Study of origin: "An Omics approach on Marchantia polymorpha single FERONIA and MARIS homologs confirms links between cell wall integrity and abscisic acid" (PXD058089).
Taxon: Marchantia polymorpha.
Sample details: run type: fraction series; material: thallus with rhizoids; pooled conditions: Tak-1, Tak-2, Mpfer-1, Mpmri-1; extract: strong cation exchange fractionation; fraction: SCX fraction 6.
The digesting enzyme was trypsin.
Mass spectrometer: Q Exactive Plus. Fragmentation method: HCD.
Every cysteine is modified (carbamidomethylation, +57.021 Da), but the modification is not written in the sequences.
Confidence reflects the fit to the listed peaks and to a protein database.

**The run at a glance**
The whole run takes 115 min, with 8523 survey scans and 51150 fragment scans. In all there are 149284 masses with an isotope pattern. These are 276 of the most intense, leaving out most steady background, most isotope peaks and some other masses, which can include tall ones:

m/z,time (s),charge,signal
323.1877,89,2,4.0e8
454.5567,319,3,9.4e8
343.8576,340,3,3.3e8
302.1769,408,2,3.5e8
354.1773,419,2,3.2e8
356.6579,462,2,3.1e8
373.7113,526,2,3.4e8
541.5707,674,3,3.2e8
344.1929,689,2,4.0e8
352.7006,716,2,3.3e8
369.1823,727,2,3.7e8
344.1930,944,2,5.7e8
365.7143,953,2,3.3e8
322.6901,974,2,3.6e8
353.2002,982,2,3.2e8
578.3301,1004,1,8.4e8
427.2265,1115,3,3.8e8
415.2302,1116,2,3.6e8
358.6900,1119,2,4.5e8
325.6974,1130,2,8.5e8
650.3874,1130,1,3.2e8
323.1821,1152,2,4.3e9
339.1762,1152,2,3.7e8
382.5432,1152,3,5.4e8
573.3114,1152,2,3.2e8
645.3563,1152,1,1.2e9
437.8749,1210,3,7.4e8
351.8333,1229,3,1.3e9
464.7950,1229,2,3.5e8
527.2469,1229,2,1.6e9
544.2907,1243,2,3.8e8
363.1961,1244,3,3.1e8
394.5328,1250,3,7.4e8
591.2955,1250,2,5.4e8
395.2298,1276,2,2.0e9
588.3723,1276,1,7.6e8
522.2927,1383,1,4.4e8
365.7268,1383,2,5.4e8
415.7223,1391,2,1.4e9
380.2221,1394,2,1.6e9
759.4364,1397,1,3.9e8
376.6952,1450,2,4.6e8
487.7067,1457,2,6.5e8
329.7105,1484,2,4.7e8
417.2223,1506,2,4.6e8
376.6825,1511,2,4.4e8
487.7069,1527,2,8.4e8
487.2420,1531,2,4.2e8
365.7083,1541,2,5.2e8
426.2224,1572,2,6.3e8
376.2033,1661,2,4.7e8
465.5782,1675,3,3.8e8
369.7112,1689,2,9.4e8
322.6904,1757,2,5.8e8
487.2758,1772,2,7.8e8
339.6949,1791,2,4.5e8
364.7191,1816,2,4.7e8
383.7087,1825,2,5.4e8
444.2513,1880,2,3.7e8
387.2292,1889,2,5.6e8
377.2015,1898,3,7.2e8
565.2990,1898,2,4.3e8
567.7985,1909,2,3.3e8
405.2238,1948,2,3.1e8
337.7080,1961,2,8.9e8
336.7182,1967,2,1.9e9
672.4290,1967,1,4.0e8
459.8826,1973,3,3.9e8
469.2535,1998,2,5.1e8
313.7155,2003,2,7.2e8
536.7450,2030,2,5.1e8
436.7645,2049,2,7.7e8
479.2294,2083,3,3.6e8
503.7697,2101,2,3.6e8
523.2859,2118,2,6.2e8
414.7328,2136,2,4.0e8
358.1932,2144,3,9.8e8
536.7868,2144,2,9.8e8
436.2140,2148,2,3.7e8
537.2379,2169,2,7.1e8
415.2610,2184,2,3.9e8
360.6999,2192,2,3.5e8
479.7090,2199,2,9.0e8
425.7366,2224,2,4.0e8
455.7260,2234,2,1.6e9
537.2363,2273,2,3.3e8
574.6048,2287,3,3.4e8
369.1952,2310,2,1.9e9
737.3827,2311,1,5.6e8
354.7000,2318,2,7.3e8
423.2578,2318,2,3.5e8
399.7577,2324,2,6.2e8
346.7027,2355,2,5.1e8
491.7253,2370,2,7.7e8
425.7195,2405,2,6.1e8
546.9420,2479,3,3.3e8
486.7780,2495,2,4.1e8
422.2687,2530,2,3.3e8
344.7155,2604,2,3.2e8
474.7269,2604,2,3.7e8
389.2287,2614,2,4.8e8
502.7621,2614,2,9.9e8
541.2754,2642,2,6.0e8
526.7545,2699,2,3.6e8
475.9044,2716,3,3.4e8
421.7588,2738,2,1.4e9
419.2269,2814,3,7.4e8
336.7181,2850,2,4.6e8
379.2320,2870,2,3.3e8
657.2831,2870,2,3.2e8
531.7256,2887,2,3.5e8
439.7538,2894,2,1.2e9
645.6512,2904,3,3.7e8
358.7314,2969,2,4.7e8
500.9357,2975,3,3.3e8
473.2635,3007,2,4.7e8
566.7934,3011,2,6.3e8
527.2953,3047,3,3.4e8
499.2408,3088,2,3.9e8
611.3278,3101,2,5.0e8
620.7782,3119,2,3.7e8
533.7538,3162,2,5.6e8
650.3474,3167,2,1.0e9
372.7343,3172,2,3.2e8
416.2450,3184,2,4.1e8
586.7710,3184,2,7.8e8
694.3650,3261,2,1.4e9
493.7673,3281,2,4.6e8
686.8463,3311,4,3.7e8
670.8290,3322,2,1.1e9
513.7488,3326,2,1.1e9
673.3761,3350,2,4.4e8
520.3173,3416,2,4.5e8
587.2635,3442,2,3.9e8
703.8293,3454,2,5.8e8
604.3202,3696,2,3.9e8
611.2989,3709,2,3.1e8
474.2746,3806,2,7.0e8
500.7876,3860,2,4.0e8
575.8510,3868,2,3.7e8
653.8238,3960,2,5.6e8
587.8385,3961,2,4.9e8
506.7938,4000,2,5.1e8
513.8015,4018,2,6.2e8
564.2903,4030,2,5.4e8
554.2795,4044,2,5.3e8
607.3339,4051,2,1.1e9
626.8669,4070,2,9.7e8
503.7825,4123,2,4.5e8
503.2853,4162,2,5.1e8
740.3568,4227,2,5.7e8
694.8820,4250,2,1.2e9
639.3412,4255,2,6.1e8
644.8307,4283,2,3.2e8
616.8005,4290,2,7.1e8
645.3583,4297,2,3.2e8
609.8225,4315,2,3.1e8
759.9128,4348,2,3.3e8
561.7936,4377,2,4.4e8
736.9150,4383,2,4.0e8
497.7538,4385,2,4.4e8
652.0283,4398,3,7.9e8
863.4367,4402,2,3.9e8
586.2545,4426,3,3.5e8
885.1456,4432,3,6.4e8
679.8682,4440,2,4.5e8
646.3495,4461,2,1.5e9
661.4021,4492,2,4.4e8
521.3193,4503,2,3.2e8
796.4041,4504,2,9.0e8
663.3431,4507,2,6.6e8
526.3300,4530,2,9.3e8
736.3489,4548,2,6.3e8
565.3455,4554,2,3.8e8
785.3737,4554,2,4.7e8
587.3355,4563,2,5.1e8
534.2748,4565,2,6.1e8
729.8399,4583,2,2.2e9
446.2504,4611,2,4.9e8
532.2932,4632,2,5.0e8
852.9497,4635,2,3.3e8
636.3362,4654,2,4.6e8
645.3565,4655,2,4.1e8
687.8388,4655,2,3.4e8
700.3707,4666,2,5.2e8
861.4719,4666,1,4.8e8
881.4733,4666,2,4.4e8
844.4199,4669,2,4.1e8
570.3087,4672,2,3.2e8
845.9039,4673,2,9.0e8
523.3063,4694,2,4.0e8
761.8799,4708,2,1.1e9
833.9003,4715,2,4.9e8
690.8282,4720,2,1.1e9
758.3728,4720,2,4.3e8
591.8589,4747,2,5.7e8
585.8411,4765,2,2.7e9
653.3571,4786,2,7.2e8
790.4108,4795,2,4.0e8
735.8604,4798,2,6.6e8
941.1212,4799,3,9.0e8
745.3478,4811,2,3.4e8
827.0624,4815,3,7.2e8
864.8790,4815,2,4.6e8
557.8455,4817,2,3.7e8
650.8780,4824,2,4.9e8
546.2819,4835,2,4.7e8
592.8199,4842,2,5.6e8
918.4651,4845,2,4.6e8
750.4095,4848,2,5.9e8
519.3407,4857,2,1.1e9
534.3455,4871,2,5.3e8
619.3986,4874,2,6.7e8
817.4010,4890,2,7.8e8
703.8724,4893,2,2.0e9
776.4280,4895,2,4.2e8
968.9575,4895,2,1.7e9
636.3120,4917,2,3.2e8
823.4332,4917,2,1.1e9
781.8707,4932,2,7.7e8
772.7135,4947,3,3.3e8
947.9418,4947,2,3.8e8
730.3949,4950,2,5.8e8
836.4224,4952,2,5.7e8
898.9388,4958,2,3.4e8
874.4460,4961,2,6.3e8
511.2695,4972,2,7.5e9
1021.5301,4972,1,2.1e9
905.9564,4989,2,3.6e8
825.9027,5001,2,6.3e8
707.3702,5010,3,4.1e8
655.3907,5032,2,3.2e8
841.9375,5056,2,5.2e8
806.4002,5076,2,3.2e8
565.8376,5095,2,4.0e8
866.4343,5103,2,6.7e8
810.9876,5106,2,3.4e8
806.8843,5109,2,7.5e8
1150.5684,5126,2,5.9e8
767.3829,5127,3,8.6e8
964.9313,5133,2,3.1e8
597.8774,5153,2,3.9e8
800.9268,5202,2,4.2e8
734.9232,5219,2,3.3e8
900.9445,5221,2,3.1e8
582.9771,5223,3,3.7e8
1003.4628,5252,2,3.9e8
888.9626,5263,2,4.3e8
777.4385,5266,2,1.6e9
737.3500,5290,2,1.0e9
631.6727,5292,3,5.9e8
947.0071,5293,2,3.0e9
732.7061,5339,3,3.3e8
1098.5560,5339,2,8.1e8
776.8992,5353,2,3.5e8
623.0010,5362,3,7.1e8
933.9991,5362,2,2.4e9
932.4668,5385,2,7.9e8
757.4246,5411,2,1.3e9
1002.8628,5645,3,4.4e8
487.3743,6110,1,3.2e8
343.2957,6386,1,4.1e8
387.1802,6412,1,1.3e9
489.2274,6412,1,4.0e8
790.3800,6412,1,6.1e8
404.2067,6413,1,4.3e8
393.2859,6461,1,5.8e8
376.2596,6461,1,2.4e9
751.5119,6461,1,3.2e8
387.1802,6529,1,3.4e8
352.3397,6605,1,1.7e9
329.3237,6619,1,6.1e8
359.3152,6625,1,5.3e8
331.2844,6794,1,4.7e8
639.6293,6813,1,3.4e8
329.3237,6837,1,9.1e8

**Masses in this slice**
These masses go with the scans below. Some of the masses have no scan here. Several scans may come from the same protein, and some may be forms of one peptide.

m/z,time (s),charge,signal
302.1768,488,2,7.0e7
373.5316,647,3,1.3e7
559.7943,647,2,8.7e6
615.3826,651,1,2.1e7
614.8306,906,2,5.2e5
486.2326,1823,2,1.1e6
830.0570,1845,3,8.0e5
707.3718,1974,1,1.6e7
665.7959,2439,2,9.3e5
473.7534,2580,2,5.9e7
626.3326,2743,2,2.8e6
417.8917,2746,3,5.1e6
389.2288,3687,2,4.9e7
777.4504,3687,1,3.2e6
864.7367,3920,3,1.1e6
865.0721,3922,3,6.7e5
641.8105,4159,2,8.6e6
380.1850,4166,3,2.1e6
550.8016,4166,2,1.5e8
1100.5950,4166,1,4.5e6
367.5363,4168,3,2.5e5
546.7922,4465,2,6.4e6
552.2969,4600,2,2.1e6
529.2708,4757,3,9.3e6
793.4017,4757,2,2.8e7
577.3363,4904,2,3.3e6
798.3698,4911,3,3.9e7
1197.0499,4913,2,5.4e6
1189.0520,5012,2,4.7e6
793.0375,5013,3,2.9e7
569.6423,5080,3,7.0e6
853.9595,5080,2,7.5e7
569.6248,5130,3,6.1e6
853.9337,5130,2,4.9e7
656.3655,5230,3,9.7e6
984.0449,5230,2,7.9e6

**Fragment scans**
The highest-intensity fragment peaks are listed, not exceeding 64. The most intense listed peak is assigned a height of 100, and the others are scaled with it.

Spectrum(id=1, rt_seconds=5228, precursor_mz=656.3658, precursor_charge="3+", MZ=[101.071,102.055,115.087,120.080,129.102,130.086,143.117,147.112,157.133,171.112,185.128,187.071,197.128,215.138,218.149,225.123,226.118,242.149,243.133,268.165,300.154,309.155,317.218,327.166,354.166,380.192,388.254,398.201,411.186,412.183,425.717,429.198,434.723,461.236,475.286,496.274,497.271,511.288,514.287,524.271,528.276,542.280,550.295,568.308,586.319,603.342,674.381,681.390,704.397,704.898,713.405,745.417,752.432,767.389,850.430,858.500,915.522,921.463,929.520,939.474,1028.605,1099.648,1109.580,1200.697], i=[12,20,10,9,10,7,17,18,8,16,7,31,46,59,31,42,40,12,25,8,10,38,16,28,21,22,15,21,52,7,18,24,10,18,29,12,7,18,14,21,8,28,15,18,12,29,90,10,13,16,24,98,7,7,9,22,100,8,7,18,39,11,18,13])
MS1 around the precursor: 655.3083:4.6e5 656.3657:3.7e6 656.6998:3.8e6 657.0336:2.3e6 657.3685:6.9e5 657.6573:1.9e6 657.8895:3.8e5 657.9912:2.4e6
Top candidate: EIEGLPQTALGLAAQSAVAK
Reliability: secure, 99%
Could also be: -
From: oligopeptidase A (MARPO_0137s0031, A0A2R6W735)
Marked peaks: 101.071 = Q immonium, 102.055 = a1, 129.102 = y1-H2O, 130.086 = y1-NH3, 143.117 = internal GL-CO, 147.112 = y1, 157.133 = internal AL-CO, 171.112 = internal GL, 185.128 = internal AL, 187.071 = internal EG, 215.138 = a2, 218.149 = y2, 225.123 = b2-H2O, 226.118 = internal PQ, 242.149 = internal ALG, 243.133 = b2, 268.165 = internal GLP, 300.154 = internal IEG, 309.155 = internal PQT-H2O, 317.218 = y3, 327.166 = internal PQT, 354.166 = b3-H2O, 388.254 = y4, 398.201 = internal PQTA, 411.186 = b4-H2O, 429.198 = b4, 475.286 = y5, 511.288 = internal PQTAL, 514.287 = a5, 524.271 = b5-H2O, 542.280 = b5, 568.308 = internal PQTALG, 586.319 = y6-NH3, 603.342 = y6, 674.381 = y7, 704.397 = y15-H2O++, 704.898 = y15-NH3++, 713.405 = y15++, 745.417 = y8, 767.389 = b7, 850.430 = b8-H2O, 858.500 = y9, 915.522 = y10, 921.463 = b9-H2O, 939.474 = b9, 1028.605 = y11, 1099.648 = y12, 1109.580 = b11, 1200.697 = y13

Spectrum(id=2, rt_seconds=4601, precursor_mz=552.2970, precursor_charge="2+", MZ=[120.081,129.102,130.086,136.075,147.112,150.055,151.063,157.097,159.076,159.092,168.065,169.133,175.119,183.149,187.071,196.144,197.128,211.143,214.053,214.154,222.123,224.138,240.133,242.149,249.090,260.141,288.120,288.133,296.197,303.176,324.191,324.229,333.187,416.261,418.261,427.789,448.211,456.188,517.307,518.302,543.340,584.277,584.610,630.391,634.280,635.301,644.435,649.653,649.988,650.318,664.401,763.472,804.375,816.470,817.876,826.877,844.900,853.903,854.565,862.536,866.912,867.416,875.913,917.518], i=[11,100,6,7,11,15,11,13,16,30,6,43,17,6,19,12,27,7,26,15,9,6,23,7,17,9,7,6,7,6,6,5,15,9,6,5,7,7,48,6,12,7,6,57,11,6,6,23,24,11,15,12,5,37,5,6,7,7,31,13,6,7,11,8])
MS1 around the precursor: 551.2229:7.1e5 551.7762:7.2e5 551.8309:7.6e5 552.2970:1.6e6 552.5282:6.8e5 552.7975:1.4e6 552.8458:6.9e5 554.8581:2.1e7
Top candidate: DATWLTLQR
Reliability: secure, 99%
Could also be: -
From: D-isomer specific 2-hydroxyacid dehydrogenase NAD-binding domain-containing protein (AXG93_163s1370, A0A176VCB6)
Marked peaks: 159.076 = a2, 159.092 = W immonium, 175.119 = y1, 187.071 = b2, 288.120 = b3, 303.176 = y2, 416.261 = y3, 456.188 = b4-H2O, 517.307 = y4, 630.391 = y5, 816.470 = y6, 917.518 = y7

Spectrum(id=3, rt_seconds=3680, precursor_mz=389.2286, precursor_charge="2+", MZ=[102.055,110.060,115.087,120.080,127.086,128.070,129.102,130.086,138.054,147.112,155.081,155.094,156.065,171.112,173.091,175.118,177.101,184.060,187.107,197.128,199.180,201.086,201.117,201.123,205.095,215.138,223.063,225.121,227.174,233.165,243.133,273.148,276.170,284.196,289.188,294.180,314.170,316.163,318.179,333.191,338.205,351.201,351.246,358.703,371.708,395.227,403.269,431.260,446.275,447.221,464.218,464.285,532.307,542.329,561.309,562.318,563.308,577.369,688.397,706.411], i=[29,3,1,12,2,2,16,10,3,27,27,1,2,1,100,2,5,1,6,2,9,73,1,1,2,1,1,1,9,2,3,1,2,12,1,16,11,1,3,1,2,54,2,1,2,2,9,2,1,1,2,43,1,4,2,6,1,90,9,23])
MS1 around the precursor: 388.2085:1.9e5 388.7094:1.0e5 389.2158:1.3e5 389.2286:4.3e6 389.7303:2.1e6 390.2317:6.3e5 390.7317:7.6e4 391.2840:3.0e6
Top candidate: AELLGFK
Reliability: secure, 99%
Could also be: -
From: oligopeptidase A (MARPO_0137s0031, A0A2R6W735)
Marked peaks: 102.055 = E immonium, 120.080 = F immonium, 129.102 = y1-H2O, 130.086 = y1-NH3, 147.112 = y1, 171.112 = internal LG, 173.091 = a2, 177.101 = internal GF-CO, 199.180 = internal LL-CO, 201.086 = b2, 205.095 = internal GF, 215.138 = internal EL-CO, 225.121 = internal EL-H2O, 227.174 = internal LL, 243.133 = internal EL, 276.170 = y2-H2O, 284.196 = internal LLG, 289.188 = y5++, 294.180 = y2, 314.170 = b3, 318.179 = internal LGF, 333.191 = y3-H2O, 351.201 = y3, 446.275 = y4-H2O, 464.285 = y4, 577.369 = y5, 688.397 = y6-H2O, 706.411 = y6

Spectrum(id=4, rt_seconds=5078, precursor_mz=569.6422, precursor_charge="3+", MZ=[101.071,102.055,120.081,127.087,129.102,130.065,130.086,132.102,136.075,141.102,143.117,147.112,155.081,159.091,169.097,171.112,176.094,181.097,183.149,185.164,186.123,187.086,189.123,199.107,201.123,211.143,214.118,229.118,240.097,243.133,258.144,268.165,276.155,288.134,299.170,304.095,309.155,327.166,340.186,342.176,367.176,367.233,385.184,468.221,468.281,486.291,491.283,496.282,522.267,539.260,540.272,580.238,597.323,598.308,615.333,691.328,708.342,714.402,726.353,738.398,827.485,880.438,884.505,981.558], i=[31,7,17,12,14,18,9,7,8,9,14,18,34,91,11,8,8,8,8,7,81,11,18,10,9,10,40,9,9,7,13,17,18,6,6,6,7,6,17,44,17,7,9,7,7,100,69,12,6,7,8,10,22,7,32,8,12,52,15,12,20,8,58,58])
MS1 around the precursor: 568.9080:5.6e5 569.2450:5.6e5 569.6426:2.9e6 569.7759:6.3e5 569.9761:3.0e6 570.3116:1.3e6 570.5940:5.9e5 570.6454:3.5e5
Top candidate: NVQPTWPGLVEPLEK
Reliability: secure, 99%
Could also be: -
From: oligopeptidase A (MARPO_0137s0031, A0A2R6W735)
Marked peaks: 101.071 = Q immonium, 102.055 = E immonium, 127.087 = internal PG-CO, 129.102 = y1-H2O, 130.086 = y1-NH3, 143.117 = internal GL-CO, 147.112 = y1, 155.081 = internal PG, 159.091 = W immonium, 171.112 = internal GL, 181.097 = internal PT-H2O, 183.149 = internal PL-CO, 186.123 = a2, 199.107 = internal PT, 201.123 = internal VE-CO, 211.143 = internal PL, 214.118 = b2, 229.118 = internal VE, 243.133 = internal LE, 258.144 = y2-H2O, 268.165 = internal PGL, 276.155 = y2, 288.134 = internal TW, 309.155 = internal QPT-H2O, 327.166 = internal QPT, 340.186 = internal EPL, 342.176 = b3, 367.176 = internal PTW-H2O, 367.233 = internal PGLV, 385.184 = internal PTW, 468.281 = y4-H2O, 486.291 = y4, 491.283 = y9++, 522.267 = b5-H2O, 539.260 = internal PTWPG, 540.272 = b5, 597.323 = y5-H2O, 598.308 = y5-NH3, 615.333 = y5, 708.342 = b6-H2O, 714.402 = y6, 726.353 = b6, 738.398 = y13-H2O++, 827.485 = y7, 884.505 = y8, 981.558 = y9

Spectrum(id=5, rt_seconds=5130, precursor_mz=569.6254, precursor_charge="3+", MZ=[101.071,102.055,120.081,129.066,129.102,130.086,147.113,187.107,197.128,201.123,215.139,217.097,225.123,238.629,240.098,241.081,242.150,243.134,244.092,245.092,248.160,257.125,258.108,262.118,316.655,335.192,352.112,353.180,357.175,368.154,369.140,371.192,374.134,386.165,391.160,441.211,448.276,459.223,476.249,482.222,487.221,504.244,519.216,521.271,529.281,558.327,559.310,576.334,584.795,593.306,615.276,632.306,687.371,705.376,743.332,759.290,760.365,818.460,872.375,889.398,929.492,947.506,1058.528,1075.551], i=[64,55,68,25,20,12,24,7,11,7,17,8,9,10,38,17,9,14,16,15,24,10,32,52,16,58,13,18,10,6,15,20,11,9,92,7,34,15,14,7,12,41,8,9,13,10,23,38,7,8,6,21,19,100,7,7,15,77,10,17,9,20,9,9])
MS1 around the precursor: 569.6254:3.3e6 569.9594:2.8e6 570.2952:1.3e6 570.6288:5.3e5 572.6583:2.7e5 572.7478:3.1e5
Top candidate: FNEIQQELEQLSTK
Reliability: secure, 99%
Could also be: -
From: oligopeptidase A (MARPO_0137s0031, A0A2R6W735)
Marked peaks: 101.071 = Q immonium, 102.055 = E immonium, 120.081 = F immonium, 129.102 = y1-H2O, 130.086 = y1-NH3, 147.113 = y1, 201.123 = internal LS, 215.139 = internal EI-CO, 225.123 = internal EI-H2O, 240.098 = internal QE-H2O, 242.150 = internal IQ, 243.134 = internal EI, 244.092 = internal NE, 245.092 = b2-NH3, 248.160 = y2, 257.125 = internal QQ, 258.108 = internal QE, 262.118 = b2, 335.192 = y3, 353.180 = internal EIQ-H2O, 357.175 = internal NEI, 368.154 = internal QQE-H2O, 371.192 = internal EIQ, 374.134 = b3-NH3, 386.165 = internal QQE, 391.160 = b3, 448.276 = y4, 476.249 = a4, 487.221 = b4-NH3, 504.244 = b4, 529.281 = y9-H2O++, 558.327 = y5-H2O, 559.310 = y5-NH3, 576.334 = y5, 593.306 = y10-H2O++, 615.276 = b5-NH3, 632.306 = b5, 687.371 = y6-H2O, 705.376 = y6, 743.332 = b6-NH3, 760.365 = b6, 818.460 = y7, 872.375 = b7-NH3, 889.398 = b7, 929.492 = y8-H2O, 947.506 = y8, 1058.528 = y9-NH3

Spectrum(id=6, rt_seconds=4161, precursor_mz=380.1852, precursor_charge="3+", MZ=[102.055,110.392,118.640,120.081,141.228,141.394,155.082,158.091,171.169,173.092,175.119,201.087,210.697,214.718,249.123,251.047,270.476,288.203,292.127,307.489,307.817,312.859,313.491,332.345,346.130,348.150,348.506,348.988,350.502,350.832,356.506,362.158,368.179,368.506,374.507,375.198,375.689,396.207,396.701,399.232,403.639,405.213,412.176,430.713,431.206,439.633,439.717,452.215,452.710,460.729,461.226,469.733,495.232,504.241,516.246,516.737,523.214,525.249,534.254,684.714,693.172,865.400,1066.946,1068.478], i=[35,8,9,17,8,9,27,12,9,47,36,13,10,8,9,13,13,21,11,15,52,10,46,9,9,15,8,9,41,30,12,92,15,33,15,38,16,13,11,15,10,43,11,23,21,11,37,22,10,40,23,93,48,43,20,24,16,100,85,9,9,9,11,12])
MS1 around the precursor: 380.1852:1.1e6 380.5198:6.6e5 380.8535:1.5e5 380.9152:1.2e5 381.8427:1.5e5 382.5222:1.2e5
Top candidate: AEELLEQLR + a calcium ion in place of two protons (+37.947 Da) (site open)
Reliability: probable, 90%
Could also be: -
From: oligopeptidase A (MARPO_0137s0031, A0A2R6W735)
Marked peaks: 102.055 = E immonium, 158.091 = y1-NH3, 173.092 = a2, 175.119 = y1, 201.087 = b2, 270.476 = y6+++, 288.203 = y2, 292.127 = y4++, 313.491 = y7+++, 356.506 = y8+++, 374.507 = precursor-NH3+++, 396.207 = y6-H2O++, 396.701 = y6-NH3++, 399.232 = y3-NH3, 405.213 = y6++, 460.729 = y7-H2O++, 461.226 = y7-NH3++, 469.733 = y7++, 525.249 = y8-H2O++, 534.254 = y8++

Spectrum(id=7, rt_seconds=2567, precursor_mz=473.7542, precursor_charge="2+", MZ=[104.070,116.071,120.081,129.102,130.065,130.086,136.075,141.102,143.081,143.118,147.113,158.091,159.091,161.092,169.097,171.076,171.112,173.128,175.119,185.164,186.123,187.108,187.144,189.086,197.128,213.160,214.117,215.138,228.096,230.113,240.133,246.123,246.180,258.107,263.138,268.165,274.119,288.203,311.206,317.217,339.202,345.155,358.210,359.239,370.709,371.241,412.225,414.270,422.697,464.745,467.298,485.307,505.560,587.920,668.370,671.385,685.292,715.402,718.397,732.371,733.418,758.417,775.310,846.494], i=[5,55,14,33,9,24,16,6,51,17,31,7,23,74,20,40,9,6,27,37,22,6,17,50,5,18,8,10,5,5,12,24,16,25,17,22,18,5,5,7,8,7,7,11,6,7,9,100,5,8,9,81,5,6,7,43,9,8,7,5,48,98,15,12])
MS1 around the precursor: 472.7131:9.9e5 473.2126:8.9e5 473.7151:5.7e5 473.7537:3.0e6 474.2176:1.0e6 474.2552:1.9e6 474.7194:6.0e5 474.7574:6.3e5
Top candidate: STSWAPAVK
Reliability: secure, 99%
Could also be: -
From: oligopeptidase A (MARPO_0137s0031, A0A2R6W735)
Marked peaks: 129.102 = y1-H2O, 130.086 = y1-NH3, 141.102 = internal AP-CO, 143.118 = internal AV-CO, 147.113 = y1, 159.091 = W immonium, 161.092 = a2, 169.097 = internal AP, 171.076 = b2-H2O, 171.112 = internal AV, 189.086 = b2, 240.133 = internal APA, 246.123 = internal SW-CO, 246.180 = y2, 258.107 = b3-H2O, 268.165 = internal PAV, 274.119 = internal SW, 317.217 = y3, 339.202 = internal APAV, 345.155 = internal SWA, 370.709 = y7-H2O++, 414.270 = y4, 464.745 = precursor-H2O++, 485.307 = y5, 671.385 = y6, 758.417 = y7

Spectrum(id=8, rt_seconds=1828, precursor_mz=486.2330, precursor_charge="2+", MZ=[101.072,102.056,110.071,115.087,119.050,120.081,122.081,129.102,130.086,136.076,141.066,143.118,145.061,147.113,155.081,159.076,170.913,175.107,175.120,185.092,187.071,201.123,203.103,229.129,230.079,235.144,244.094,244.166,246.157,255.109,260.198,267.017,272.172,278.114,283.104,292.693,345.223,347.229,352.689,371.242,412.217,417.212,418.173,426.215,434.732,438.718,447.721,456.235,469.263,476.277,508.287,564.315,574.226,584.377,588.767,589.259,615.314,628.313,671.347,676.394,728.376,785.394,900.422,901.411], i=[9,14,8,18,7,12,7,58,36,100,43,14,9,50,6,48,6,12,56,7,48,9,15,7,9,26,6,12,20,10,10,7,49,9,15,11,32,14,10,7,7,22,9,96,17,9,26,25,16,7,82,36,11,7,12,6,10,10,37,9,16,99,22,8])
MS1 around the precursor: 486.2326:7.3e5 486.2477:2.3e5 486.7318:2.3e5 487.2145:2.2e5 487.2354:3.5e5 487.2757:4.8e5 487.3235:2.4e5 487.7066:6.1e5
Top candidate: ADGGYYVAR
Reliability: secure, 99%
Could also be: -
From: D-isomer specific 2-hydroxyacid dehydrogenase NAD-binding domain-containing protein (AXG93_163s1370, A0A176VCB6)
Marked peaks: 136.076 = Y immonium, 159.076 = a2, 175.120 = y1, 187.071 = b2, 229.129 = y2-NH3, 230.079 = internal DGG, 244.094 = b3, 246.157 = y2, 278.114 = internal GGY, 283.104 = b4-H2O, 345.223 = y3, 508.287 = y4, 671.347 = y5, 728.376 = y6, 785.394 = y7, 900.422 = y8

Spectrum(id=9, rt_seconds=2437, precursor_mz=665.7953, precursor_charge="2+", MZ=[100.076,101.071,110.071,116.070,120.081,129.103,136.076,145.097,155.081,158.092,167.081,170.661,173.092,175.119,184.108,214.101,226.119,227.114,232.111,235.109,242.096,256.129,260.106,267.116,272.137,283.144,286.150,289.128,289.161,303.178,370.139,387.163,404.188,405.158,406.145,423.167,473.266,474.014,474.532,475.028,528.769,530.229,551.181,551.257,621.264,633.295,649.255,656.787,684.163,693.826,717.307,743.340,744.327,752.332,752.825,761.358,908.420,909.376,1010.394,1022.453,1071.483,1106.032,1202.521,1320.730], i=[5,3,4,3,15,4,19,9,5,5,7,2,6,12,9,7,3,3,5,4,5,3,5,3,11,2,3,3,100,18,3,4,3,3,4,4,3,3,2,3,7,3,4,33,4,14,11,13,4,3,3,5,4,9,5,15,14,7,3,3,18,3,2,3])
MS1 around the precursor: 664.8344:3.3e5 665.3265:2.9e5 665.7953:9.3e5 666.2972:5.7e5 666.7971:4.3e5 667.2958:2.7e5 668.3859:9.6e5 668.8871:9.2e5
Top candidate: QMYFQSQDQR
Reliability: secure, 99%
Could also be: -
From: D-isomer specific 2-hydroxyacid dehydrogenase NAD-binding domain-containing protein (AXG93_163s1370, A0A176VCB6)
Marked peaks: 101.071 = a1, 120.081 = F immonium, 136.076 = Y immonium, 158.092 = y1-NH3, 175.119 = y1, 232.111 = a2, 242.096 = b2-H2O, 260.106 = b2, 286.150 = y2-NH3, 303.178 = y2, 405.158 = b3-H2O, 406.145 = b3-NH3, 423.167 = b3, 633.295 = y5, 656.787 = precursor-H2O++, 743.340 = y6-H2O, 744.327 = y6-NH3, 761.358 = y6, 908.420 = y7, 1010.394 = b8-H2O, 1071.483 = y8, 1202.521 = y9

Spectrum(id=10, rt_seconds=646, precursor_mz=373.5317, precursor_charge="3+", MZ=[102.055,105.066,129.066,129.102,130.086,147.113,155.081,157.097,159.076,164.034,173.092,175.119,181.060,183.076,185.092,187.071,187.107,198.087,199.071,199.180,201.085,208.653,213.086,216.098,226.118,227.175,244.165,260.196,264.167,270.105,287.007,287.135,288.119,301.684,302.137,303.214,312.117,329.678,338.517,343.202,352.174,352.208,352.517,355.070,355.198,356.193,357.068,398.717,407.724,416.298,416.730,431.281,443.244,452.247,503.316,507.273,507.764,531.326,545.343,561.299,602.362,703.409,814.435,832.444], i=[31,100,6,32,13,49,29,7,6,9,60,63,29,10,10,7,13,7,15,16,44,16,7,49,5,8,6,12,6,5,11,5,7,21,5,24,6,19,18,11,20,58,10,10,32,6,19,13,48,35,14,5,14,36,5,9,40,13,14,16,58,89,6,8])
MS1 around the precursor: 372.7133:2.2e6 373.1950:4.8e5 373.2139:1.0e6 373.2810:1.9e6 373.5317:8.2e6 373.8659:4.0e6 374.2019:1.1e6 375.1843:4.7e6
Top candidate: QASETDARLK
Reliability: probable, 90%
Could also be: QSAETDARLK (outside chance, 10%)
From: Uncharacterized protein (AXG93_2528s1720, A0A176WR87)
Marked peaks (best match): 102.055 = E immonium, 129.102 = y1-H2O, 130.086 = y1-NH3, 147.113 = y1, 183.076 = b2-NH3, 208.653 = y3++, 260.196 = y2, 270.105 = b3-NH3, 287.135 = b3, 288.119 = internal ASE, 301.684 = y5++, 343.202 = y6-H2O++, 352.208 = y6++, 407.724 = y7-H2O++, 416.298 = y3, 416.730 = y7++, 602.362 = y5, 703.409 = y6, 814.435 = y7-H2O, 832.444 = y7

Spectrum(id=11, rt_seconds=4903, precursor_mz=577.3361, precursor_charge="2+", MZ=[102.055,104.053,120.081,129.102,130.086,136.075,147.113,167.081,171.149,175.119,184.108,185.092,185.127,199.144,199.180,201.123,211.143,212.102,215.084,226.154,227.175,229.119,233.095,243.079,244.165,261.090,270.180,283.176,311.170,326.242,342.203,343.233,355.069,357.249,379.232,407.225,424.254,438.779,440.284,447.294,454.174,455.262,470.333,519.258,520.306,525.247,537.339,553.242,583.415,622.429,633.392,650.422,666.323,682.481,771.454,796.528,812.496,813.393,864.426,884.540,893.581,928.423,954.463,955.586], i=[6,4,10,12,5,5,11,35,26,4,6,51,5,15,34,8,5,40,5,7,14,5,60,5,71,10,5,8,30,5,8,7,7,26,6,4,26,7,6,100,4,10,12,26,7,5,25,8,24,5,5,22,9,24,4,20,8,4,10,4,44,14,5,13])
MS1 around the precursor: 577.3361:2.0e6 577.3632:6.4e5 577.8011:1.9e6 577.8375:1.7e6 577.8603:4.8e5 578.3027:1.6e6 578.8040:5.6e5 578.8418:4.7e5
Top candidate: EMPNVLILPK
Reliability: secure, 99%
Could also be: -
From: D-isomer specific 2-hydroxyacid dehydrogenase NAD-binding domain-containing protein (AXG93_163s1370, A0A176VCB6)
Marked peaks: 102.055 = a1, 104.053 = M immonium, 129.102 = y1-H2O, 130.086 = y1-NH3, 147.113 = y1, 184.108 = internal PN-CO, 199.180 = internal LI-CO, 211.143 = internal LP, 212.102 = internal PN, 226.154 = y2-H2O, 227.175 = internal LI, 233.095 = a2, 243.079 = b2-H2O, 244.165 = y2, 261.090 = b2, 311.170 = internal PNV, 326.242 = internal VLI, 357.249 = y3, 424.254 = internal PNVL, 438.779 = y8-NH3++, 440.284 = internal NVLI, 447.294 = y8++, 454.174 = b4-H2O, 470.333 = y4, 537.339 = internal PNVLI, 553.242 = b5-H2O, 583.415 = y5, 650.422 = internal PNVLIL, 666.323 = b6-H2O, 682.481 = y6, 796.528 = y7, 893.581 = y8
Probably mixed in: VVALDVTLPVK/2 at m/z 577.36, with 199.144 = b2, 270.180 = b3, 343.233 = y3, 771.454 = y7, 884.540 = y8, 955.586 = y9

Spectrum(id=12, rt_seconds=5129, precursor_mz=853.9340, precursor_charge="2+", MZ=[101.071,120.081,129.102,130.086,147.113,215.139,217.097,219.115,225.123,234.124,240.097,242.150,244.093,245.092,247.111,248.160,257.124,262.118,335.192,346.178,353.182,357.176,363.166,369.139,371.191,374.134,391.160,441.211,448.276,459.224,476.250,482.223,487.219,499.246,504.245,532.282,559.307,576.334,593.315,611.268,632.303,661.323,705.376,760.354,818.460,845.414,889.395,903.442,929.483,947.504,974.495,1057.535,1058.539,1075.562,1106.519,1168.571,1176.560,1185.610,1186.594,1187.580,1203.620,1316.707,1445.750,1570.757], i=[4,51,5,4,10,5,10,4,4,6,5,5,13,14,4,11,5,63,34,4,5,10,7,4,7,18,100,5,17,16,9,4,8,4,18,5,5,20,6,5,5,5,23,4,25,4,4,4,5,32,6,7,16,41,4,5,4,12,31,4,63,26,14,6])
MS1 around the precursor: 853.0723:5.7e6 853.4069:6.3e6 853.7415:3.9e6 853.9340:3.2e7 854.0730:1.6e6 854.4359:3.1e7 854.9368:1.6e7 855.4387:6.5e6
Same neutral mass as scan 5, at another charge and at about the same time. The peaks in common include scan 5's y1, y2, y3, y4, y5, y6, y7 and y8.
Top candidate: FNEIQQELEQLSTK
Reliability: secure, 99%
Could also be: -
From: oligopeptidase A (MARPO_0137s0031, A0A2R6W735)
Marked peaks: 101.071 = Q immonium, 120.081 = F immonium, 129.102 = y1-H2O, 130.086 = y1-NH3, 147.113 = y1, 234.124 = a2, 242.150 = internal IQ, 244.093 = internal NE, 245.092 = b2-NH3, 248.160 = y2, 257.124 = internal QQ, 262.118 = b2, 335.192 = y3, 353.182 = internal EIQ-H2O, 357.176 = internal NEI, 363.166 = a3, 371.191 = internal EIQ, 374.134 = b3-NH3, 391.160 = b3, 448.276 = y4, 476.250 = a4, 487.219 = b4-NH3, 504.245 = b4, 559.307 = y5-NH3, 576.334 = y5, 632.303 = b5, 705.376 = y6, 760.354 = b6, 818.460 = y7, 845.414 = precursor-NH3++, 889.395 = b7, 947.504 = y8, 1058.539 = y9-NH3, 1075.562 = y9, 1185.610 = y10-H2O, 1186.594 = y10-NH3, 1203.620 = y10, 1316.707 = y11, 1445.750 = y12

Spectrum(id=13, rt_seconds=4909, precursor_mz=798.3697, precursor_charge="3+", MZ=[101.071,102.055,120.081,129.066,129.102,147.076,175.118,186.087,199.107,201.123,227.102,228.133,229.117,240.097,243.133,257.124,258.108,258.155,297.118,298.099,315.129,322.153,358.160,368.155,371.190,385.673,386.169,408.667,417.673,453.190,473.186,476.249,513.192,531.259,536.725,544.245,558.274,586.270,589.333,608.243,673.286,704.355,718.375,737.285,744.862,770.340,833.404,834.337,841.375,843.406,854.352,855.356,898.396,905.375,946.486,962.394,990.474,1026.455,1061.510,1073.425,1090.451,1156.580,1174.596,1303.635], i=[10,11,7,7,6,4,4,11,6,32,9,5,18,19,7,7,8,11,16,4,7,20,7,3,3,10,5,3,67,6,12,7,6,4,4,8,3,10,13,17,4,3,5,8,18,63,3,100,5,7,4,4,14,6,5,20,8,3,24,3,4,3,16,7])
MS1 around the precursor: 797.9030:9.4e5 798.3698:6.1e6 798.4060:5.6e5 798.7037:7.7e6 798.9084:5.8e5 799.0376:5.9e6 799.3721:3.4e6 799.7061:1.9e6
Top candidate: DLEDLKEFAIEQGAPEGNDM[Oxidation]R
Reliability: secure, 99%
Could also be: -
From: oligopeptidase A (MARPO_0137s0031, A0A2R6W735)
Marked peaks: 101.071 = Q immonium, 102.055 = E immonium, 120.081 = F immonium, 129.066 = internal GA, 175.118 = y1, 186.087 = internal QG, 199.107 = internal PE-CO, 201.123 = a2, 227.102 = internal PE, 229.117 = b2, 240.097 = internal EQ-H2O, 243.133 = internal LE, 257.124 = internal QGA, 258.108 = internal EQ, 258.155 = y2-CH4SO, 297.118 = internal EQG-H2O, 315.129 = internal EQG, 322.153 = y2, 358.160 = b3, 371.190 = internal IEQ, 385.673 = y7-CH4SO++, 408.667 = y7-H2O++, 417.673 = y7++, 453.190 = y8++, 473.186 = b4, 476.249 = internal KEFA, 513.192 = internal PEGND, 531.259 = b9++, 536.725 = y10-H2O++, 544.245 = y5-CH4SO, 558.274 = a5, 586.270 = b5, 608.243 = y5, 673.286 = y6-CH4SO, 737.285 = y6, 744.862 = b13++, 770.340 = y7-CH4SO, 834.337 = y7, 841.375 = y8-CH4SO, 843.406 = b7, 898.396 = y9-CH4SO, 905.375 = y8, 962.394 = y9, 990.474 = b8, 1026.455 = y10-CH4SO, 1061.510 = b9, 1073.425 = y10-NH3, 1090.451 = y10, 1156.580 = b10-H2O, 1174.596 = b10, 1303.635 = b11

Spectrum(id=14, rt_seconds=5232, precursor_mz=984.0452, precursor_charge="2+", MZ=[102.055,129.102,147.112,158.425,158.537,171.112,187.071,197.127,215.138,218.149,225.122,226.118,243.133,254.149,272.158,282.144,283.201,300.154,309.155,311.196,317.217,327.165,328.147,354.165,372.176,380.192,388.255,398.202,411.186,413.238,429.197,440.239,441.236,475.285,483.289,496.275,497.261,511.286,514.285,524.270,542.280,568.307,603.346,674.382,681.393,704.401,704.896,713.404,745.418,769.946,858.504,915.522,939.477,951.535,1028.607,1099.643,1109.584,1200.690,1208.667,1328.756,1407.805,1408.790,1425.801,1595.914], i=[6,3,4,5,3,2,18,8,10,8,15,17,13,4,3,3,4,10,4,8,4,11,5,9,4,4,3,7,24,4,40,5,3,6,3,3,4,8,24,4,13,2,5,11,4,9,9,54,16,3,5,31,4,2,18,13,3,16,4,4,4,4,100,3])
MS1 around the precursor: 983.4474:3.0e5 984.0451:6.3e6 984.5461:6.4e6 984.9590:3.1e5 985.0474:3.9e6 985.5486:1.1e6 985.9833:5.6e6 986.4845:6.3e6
Same neutral mass as scan 1, at another charge and at about the same time. The peaks in common include that scan's y7, y8, y9, y10, y11, y12, y13 and y15++.
Top candidate: EIEGLPQTALGLAAQSAVAK
Reliability: secure, 99%
Could also be: -
From: oligopeptidase A (MARPO_0137s0031, A0A2R6W735)
Marked peaks: 102.055 = a1, 129.102 = y1-H2O, 147.112 = y1, 171.112 = internal GL, 187.071 = internal EG, 215.138 = a2, 218.149 = y2, 225.122 = b2-H2O, 226.118 = internal PQ, 243.133 = b2, 282.144 = internal IEG-H2O, 300.154 = internal IEG, 309.155 = internal PQT-H2O, 317.217 = y3, 327.165 = internal PQT, 354.165 = b3-H2O, 372.176 = b3, 388.255 = y4, 398.202 = internal PQTA, 411.186 = b4-H2O, 413.238 = internal IEGL, 429.197 = b4, 475.285 = y5, 511.286 = internal PQTAL, 514.285 = a5, 524.270 = b5-H2O, 542.280 = b5, 568.307 = internal PQTALG, 603.346 = y6, 674.382 = y7, 704.401 = y15-H2O++, 704.896 = y15-NH3++, 713.404 = y15++, 745.418 = y8, 769.946 = y16++, 858.504 = y9, 915.522 = y10, 939.477 = b9, 1028.607 = y11, 1099.643 = y12, 1109.584 = b11, 1200.690 = y13, 1328.756 = y14, 1425.801 = y15, 1595.914 = y17

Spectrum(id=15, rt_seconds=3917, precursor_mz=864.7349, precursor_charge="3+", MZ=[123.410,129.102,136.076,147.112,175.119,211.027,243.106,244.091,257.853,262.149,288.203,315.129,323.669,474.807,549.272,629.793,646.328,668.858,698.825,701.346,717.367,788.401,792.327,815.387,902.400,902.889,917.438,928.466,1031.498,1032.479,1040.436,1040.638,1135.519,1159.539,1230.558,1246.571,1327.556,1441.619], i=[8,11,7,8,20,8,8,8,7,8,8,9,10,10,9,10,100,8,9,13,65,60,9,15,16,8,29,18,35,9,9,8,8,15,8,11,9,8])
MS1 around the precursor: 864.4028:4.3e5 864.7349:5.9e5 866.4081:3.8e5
Top candidate: KDSEQLNLGGDTSSGANEAAPTWSR at M+1
Reliability: secure, 99%
Could also be: -
From: Uncharacterized protein (AXG93_2528s1720, A0A176WR87)
Marked peaks: 175.119 = y1, 243.106 = internal GAN, 244.091 = internal NE, 262.149 = y2, 315.129 = internal ANE, 323.669 = y5++, 549.272 = y4, 629.793 = b12++, 646.328 = y5, 701.346 = b6, 717.367 = y6, 788.401 = y7, 815.387 = b7, 902.400 = b18++, 917.438 = y8, 928.466 = b8, 1031.498 = y9, 1159.539 = y11, 1246.571 = y12

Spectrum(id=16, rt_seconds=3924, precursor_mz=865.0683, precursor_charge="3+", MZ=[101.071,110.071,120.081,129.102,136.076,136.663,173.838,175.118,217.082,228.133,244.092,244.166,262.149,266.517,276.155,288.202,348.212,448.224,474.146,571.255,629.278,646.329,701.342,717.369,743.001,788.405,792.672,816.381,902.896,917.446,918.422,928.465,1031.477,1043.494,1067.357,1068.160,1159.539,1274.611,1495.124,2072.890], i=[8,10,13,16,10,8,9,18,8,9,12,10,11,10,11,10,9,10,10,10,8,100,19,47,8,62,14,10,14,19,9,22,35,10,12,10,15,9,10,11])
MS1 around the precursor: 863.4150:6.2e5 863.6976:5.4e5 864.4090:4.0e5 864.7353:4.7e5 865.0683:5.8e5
Top candidate: KDSEQLN[Deamidated]LGGDTSSGANEAAPTWSR at M+1
Reliability: probable, 85%
Could also be: KDSEQLNLGGDTSSGANEAAPTWSR at M+2 (outside chance, 5%)
From: Uncharacterized protein (AXG93_2528s1720, A0A176WR87)
Marked peaks (best match): 101.071 = Q immonium, 175.118 = y1, 217.082 = internal SE, 228.133 = internal LGG, 244.092 = internal NE, 262.149 = y2, 448.224 = y3, 571.255 = b11-NH3++, 646.329 = y5, 701.342 = b6, 717.369 = y6, 788.405 = y7, 816.381 = b7, 902.896 = b18++, 917.446 = y8, 1031.477 = y9, 1043.494 = b10, 1159.539 = y11

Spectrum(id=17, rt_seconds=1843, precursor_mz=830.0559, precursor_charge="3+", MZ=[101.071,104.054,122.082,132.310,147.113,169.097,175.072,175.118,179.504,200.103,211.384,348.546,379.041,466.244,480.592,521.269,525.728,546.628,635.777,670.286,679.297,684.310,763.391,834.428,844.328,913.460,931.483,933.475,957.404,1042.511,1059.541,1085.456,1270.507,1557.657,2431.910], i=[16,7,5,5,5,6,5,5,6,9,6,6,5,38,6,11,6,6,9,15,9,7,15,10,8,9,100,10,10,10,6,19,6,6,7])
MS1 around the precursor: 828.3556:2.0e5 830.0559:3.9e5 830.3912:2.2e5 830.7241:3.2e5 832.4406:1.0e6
Top candidate: SSMQGSHELQQGSAQPAGTQQTTK at M+1
Reliability: probable, 90%
Could also be: -
From: Uncharacterized protein (AXG93_2528s1720, A0A176WR87)
Marked peaks: 101.071 = Q immonium, 104.054 = M immonium, 147.113 = y1, 169.097 = internal PA, 175.072 = b2, 200.103 = internal AQ, 466.244 = y9++, 521.269 = y10-H2O++, 635.777 = b12++, 670.286 = b13-H2O++, 679.297 = b13++, 763.391 = y7, 834.428 = y8, 844.328 = b8, 913.460 = y9-H2O, 931.483 = y9, 957.404 = b9, 1042.511 = y10-NH3, 1059.541 = y10, 1085.456 = b10

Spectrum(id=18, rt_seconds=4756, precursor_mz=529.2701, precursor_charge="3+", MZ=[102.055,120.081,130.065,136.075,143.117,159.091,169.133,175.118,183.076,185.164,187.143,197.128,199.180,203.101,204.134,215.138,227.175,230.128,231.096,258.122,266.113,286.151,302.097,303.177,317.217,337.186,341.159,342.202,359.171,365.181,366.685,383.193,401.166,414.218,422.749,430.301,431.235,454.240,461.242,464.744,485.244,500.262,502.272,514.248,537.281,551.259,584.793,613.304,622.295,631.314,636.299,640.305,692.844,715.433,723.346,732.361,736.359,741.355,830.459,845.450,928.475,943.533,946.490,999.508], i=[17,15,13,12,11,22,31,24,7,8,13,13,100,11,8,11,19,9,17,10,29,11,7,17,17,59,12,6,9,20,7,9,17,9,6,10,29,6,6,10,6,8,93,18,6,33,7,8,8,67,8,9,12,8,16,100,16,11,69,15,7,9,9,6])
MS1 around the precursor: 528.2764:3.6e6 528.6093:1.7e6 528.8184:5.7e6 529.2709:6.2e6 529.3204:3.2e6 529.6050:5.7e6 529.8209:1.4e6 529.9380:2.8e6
Top candidate: EGPVWATLTEAQQR
Reliability: secure, 99%
Could also be: -
From: oligopeptidase A (MARPO_0137s0031, A0A2R6W735)
Marked peaks: 102.055 = a1, 159.091 = W immonium, 169.133 = internal PV-CO, 175.118 = y1, 187.143 = internal TL-CO, 197.128 = internal PV, 203.101 = internal TE-CO, 215.138 = internal TL, 230.128 = internal WA-CO, 231.096 = internal TE, 258.122 = internal WA, 266.113 = b3-H2O, 286.151 = y2-NH3, 303.177 = y2, 341.159 = internal WAT-H2O, 359.171 = internal WAT, 365.181 = b4-H2O, 366.685 = y6++, 383.193 = b4, 414.218 = y7-H2O++, 431.235 = y3, 464.744 = y8-H2O++, 485.244 = y4-NH3, 500.262 = y9-H2O++, 502.272 = y4, 551.259 = b5-H2O, 613.304 = y5-H2O, 622.295 = b6-H2O, 631.314 = y5, 640.305 = b6, 723.346 = b7-H2O, 732.361 = y6, 741.355 = b7, 845.450 = y7, 928.475 = y8-H2O, 946.490 = y8
Probably mixed in: LIDADVILGK/2 at m/z 528.82, with 204.134 = y2, 227.175 = b2, 317.217 = y3, 342.202 = b3, 430.301 = y4, 715.433 = y7, 830.459 = y8

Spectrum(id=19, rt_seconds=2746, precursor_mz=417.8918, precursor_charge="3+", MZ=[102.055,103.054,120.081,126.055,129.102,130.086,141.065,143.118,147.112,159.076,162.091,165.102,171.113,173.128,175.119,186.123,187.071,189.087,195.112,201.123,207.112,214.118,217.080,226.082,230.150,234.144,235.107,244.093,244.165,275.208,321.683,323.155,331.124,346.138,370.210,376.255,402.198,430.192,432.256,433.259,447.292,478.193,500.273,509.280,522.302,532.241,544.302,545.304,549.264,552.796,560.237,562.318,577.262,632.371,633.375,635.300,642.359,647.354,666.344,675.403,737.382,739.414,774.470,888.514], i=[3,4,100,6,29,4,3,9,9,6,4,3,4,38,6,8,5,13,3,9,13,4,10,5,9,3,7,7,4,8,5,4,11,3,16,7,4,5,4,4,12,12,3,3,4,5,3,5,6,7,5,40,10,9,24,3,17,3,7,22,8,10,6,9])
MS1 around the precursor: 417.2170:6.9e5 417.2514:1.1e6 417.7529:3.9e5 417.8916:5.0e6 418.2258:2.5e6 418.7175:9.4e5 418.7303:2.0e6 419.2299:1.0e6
Top candidate: FSENVLDATKK
Reliability: secure, 99%
Could also be: -
From: oligopeptidase A (MARPO_0137s0031, A0A2R6W735)
Marked peaks: 102.055 = E immonium, 120.081 = F immonium, 129.102 = y1-H2O, 130.086 = y1-NH3, 147.112 = y1, 159.076 = internal DA-CO, 186.123 = internal NV-CO, 187.071 = internal DA, 189.087 = internal SE-CO, 207.112 = a2, 214.118 = internal NV, 217.080 = internal SE, 226.082 = internal EN-H2O, 230.150 = internal TK, 235.107 = b2, 244.093 = internal EN, 275.208 = y2, 331.124 = internal SEN, 346.138 = b3-H2O, 376.255 = y3, 430.192 = internal SENV, 447.292 = y4, 478.193 = b4, 500.273 = y9-H2O++, 509.280 = y9++, 549.264 = a5, 552.796 = y10++, 560.237 = b5-NH3, 562.318 = y5, 577.262 = b5, 675.403 = y6, 774.470 = y7, 888.514 = y8

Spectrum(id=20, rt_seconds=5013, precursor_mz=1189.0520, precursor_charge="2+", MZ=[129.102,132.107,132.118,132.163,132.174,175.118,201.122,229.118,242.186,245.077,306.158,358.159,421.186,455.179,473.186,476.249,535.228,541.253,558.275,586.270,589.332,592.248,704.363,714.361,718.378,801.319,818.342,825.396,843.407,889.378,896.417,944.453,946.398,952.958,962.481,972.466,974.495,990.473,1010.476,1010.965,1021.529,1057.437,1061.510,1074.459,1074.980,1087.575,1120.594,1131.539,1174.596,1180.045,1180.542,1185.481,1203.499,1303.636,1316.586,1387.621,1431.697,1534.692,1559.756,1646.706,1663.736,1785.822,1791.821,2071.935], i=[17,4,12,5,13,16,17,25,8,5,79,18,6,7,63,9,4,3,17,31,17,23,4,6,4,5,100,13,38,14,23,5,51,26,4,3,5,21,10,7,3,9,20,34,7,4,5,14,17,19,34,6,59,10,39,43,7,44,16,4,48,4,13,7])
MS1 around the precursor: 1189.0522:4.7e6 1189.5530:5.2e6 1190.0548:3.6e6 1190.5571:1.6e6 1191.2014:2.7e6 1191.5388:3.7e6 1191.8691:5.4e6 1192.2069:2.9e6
Relative to scan 13, the neutral mass is about 16.00 Da lighter. Shared peaks include that scan's b4, b5, b7, b8, b9, b10, b11 and y1. Shifted by that mass: that scan's y2 to 306.158, y5 to 592.248, y7 to 818.342, y8 to 889.378, y9 to 946.398.
Top candidate: DLEDLKEFAIEQGAPEGNDMR
Reliability: secure, 99%
Could also be: -
From: oligopeptidase A (MARPO_0137s0031, A0A2R6W735)
Marked peaks: 175.118 = y1, 201.122 = a2, 229.118 = b2, 242.186 = internal LK, 245.077 = internal ED, 306.158 = y2, 358.159 = b3, 421.186 = y3, 455.179 = b4-H2O, 473.186 = b4, 476.249 = internal KEFA, 535.228 = y4, 558.275 = a5, 586.270 = b5, 592.248 = y5, 714.361 = b6, 801.319 = y7-NH3, 818.342 = y7, 825.396 = b7-H2O, 843.407 = b7, 889.378 = y8, 896.417 = y16++, 944.453 = y17-NH3++, 946.398 = y9, 952.958 = y17++, 962.481 = a8, 972.466 = b8-H2O, 990.473 = b8, 1010.476 = y18++, 1057.437 = y10-NH3, 1061.510 = b9, 1074.459 = y10, 1131.539 = y20++, 1174.596 = b10, 1180.045 = precursor-H2O++, 1180.542 = precursor-NH3++, 1185.481 = y11-H2O, 1203.499 = y11, 1303.636 = b11, 1316.586 = y12, 1387.621 = y13, 1431.697 = b12, 1534.692 = y14, 1559.756 = b14, 1646.706 = y15-NH3, 1663.736 = y15, 1791.821 = y16, 2071.935 = b19

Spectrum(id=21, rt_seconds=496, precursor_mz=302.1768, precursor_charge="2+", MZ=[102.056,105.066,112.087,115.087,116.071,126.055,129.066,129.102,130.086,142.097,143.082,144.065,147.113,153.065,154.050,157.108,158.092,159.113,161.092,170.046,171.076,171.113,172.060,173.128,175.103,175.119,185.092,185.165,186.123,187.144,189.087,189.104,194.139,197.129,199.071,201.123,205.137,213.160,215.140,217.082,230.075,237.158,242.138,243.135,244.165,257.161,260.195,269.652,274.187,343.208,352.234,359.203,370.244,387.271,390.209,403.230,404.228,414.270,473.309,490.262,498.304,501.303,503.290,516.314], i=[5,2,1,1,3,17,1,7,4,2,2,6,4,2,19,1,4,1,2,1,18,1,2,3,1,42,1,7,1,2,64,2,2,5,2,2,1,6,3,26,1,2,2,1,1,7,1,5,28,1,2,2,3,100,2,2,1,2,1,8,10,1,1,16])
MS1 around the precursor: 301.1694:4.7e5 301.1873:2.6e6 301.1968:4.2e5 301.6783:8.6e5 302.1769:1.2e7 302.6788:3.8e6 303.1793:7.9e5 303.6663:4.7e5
Top candidate: not identified

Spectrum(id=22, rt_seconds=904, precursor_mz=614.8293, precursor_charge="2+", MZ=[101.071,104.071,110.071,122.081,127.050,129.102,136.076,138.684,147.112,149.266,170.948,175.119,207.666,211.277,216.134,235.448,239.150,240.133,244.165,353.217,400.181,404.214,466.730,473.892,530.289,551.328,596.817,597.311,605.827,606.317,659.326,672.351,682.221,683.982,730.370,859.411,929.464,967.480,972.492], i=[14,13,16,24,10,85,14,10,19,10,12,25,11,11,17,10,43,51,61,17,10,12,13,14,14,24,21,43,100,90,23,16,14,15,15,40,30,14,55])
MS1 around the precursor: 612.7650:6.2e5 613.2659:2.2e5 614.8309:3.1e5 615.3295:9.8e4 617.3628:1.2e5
Top candidate: QKLEAEQGTPK
Reliability: secure, 99%
Could also be: -
From: Srp40 C-terminal domain-containing protein (Mp_7g14560, A0AAF6BZL0)
Marked peaks: 101.071 = a1, 129.102 = y1-H2O, 147.112 = y1, 239.150 = b2-H2O, 240.133 = b2-NH3, 244.165 = y2, 353.217 = b3-NH3, 530.289 = y5, 605.827 = precursor-H2O++, 606.317 = precursor-NH3++, 659.326 = y6, 730.370 = y7, 859.411 = y8, 967.480 = b9-H2O, 972.492 = y9

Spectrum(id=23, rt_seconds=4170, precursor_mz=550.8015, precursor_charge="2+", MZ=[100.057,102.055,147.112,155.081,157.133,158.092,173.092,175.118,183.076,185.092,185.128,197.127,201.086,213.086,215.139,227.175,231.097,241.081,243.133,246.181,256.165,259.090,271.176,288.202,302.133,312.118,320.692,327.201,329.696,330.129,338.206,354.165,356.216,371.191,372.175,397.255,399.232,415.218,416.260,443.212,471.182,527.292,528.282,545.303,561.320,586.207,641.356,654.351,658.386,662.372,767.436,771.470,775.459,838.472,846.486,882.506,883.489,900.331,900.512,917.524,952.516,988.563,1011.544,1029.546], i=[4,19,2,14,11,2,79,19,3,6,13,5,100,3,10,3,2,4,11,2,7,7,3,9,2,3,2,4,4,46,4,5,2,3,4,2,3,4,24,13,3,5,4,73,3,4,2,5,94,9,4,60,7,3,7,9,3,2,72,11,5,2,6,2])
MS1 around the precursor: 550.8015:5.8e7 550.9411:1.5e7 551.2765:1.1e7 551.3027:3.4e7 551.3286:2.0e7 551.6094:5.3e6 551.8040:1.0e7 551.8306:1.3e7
Compared with scan 6, the neutral mass is about 37.95 Da lighter. The peaks in common include scan 6's b2, y1 and y2.
Top candidate: AEELLEQLR
Reliability: secure, 99%
Could also be: -
From: oligopeptidase A (MARPO_0137s0031, A0A2R6W735)
Marked peaks: 102.055 = E immonium, 158.092 = y1-NH3, 173.092 = a2, 175.118 = y1, 183.076 = b2-H2O, 201.086 = b2, 215.139 = internal EL-CO, 227.175 = internal LL, 231.097 = internal EE-CO, 241.081 = internal EE-H2O, 243.133 = internal EL, 259.090 = internal EE, 271.176 = y2-NH3, 288.202 = y2, 302.133 = a3, 312.118 = b3-H2O, 320.692 = y5-H2O++, 329.696 = y5++, 330.129 = b3, 338.206 = internal ELL-H2O, 354.165 = internal EEL-H2O, 356.216 = internal ELL, 371.191 = internal LEQ, 372.175 = internal EEL, 399.232 = y3-NH3, 415.218 = a4, 416.260 = y3, 443.212 = b4, 527.292 = y4-H2O, 545.303 = y4, 641.356 = y5-NH3, 658.386 = y5, 771.470 = y6, 882.506 = y7-H2O, 883.489 = y7-NH3, 900.512 = y7, 1011.544 = y8-H2O, 1029.546 = y8
Probably mixed in: LAAAITSLDVK/2 at m/z 551.33, with 147.112 = y1, 185.128 = b2, 246.181 = y2, 256.165 = b3, 327.201 = b4, 561.320 = y5, 662.372 = y6, 775.459 = y7, 846.486 = y8, 917.524 = y9, 988.563 = y10

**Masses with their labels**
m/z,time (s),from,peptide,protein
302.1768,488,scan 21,unlabelled,-
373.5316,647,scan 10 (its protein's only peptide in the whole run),QASETDARLK,Uncharacterized protein (A0A176WR87) (rests on one peptide)
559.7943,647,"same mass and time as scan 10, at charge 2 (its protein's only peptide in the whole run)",QASETDARLK,Uncharacterized protein (A0A176WR87) (rests on one peptide)
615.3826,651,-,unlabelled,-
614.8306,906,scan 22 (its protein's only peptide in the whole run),QKLEAEQGTPK,Srp40 C-terminal domain-containing protein (A0AAF6BZL0) (rests on one peptide)
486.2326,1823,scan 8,ADGGYYVAR,D-isomer specific 2-hydroxyacid dehydrogenase NAD-binding domain-containing protein (A0A176VCB6)
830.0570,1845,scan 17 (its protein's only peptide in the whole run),SSMQGSHELQQGSAQPAGTQQTTK at M+1,Uncharacterized protein (A0A176WR87) (rests on one peptide)
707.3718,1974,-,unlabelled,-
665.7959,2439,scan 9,QMYFQSQDQR,D-isomer specific 2-hydroxyacid dehydrogenase NAD-binding domain-containing protein (A0A176VCB6)
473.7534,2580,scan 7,STSWAPAVK,oligopeptidase A (A0A2R6W735)
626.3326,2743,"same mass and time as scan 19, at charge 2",FSENVLDATKK,oligopeptidase A (A0A2R6W735)
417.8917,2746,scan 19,FSENVLDATKK,oligopeptidase A (A0A2R6W735)
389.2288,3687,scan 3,AELLGFK,oligopeptidase A (A0A2R6W735)
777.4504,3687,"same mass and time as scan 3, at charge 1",AELLGFK,oligopeptidase A (A0A2R6W735)
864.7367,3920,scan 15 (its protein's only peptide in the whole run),KDSEQLNLGGDTSSGANEAAPTWSR at M+1,Uncharacterized protein (A0A176WR87) (rests on one peptide)
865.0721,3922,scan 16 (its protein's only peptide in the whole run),KDSEQLN[Deamidated]LGGDTSSGANEAAPTWSR at M+1,Uncharacterized protein (A0A176WR87) (rests on one peptide)
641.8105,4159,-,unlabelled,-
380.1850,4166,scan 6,AEELLEQLR with a calcium ion in place of two protons (+37.947 Da); the site is not settled,oligopeptidase A (A0A2R6W735)
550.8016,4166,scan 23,AEELLEQLR,oligopeptidase A (A0A2R6W735)
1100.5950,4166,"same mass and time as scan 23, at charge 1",AEELLEQLR,oligopeptidase A (A0A2R6W735)
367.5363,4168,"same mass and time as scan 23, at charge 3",AEELLEQLR,oligopeptidase A (A0A2R6W735)
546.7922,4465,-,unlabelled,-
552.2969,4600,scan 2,DATWLTLQR,D-isomer specific 2-hydroxyacid dehydrogenase NAD-binding domain-containing protein (A0A176VCB6)
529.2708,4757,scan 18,EGPVWATLTEAQQR,oligopeptidase A (A0A2R6W735)
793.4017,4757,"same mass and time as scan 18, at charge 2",EGPVWATLTEAQQR,oligopeptidase A (A0A2R6W735)
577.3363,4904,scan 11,EMPNVLILPK,D-isomer specific 2-hydroxyacid dehydrogenase NAD-binding domain-containing protein (A0A176VCB6)
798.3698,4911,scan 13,DLEDLKEFAIEQGAPEGNDM[Oxidation]R,oligopeptidase A (A0A2R6W735)
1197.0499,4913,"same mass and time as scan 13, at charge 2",DLEDLKEFAIEQGAPEGNDM[Oxidation]R,oligopeptidase A (A0A2R6W735)
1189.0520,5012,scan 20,DLEDLKEFAIEQGAPEGNDMR,oligopeptidase A (A0A2R6W735)
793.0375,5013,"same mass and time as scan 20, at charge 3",DLEDLKEFAIEQGAPEGNDMR,oligopeptidase A (A0A2R6W735)
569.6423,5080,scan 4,NVQPTWPGLVEPLEK,oligopeptidase A (A0A2R6W735)
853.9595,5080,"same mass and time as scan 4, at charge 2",NVQPTWPGLVEPLEK,oligopeptidase A (A0A2R6W735)
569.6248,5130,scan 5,FNEIQQELEQLSTK,oligopeptidase A (A0A2R6W735)
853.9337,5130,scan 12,FNEIQQELEQLSTK,oligopeptidase A (A0A2R6W735)
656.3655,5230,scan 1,EIEGLPQTALGLAAQSAVAK,oligopeptidase A (A0A2R6W735)
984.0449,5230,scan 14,EIEGLPQTALGLAAQSAVAK,oligopeptidase A (A0A2R6W735)

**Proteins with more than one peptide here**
- Scans 1, 3, 4, 5, 6, 7, 12, 13, 14, 18, 19, 20 and 23: 9 peptides of oligopeptidase A (MARPO_0137s0031, A0A2R6W735). These scans cover residues 180-194, 251-264, 288-312, 322-341, 408-414 and 431-469 of its 832 residues.
- Scans 2, 8, 9 and 11: 4 peptides of D-isomer specific 2-hydroxyacid dehydrogenase NAD-binding domain-containing protein (AXG93_163s1370, A0A176VCB6). These scans cover residues 352-361, 443-452, 504-512 and 589-597 of its 708 residues.
- Scans 10, 15, 16 and 17: 3 peptides of Uncharacterized protein (AXG93_2528s1720, A0A176WR87). These scans cover residues 846-869, 1182-1191 and 1641-1665 of its 3195 residues.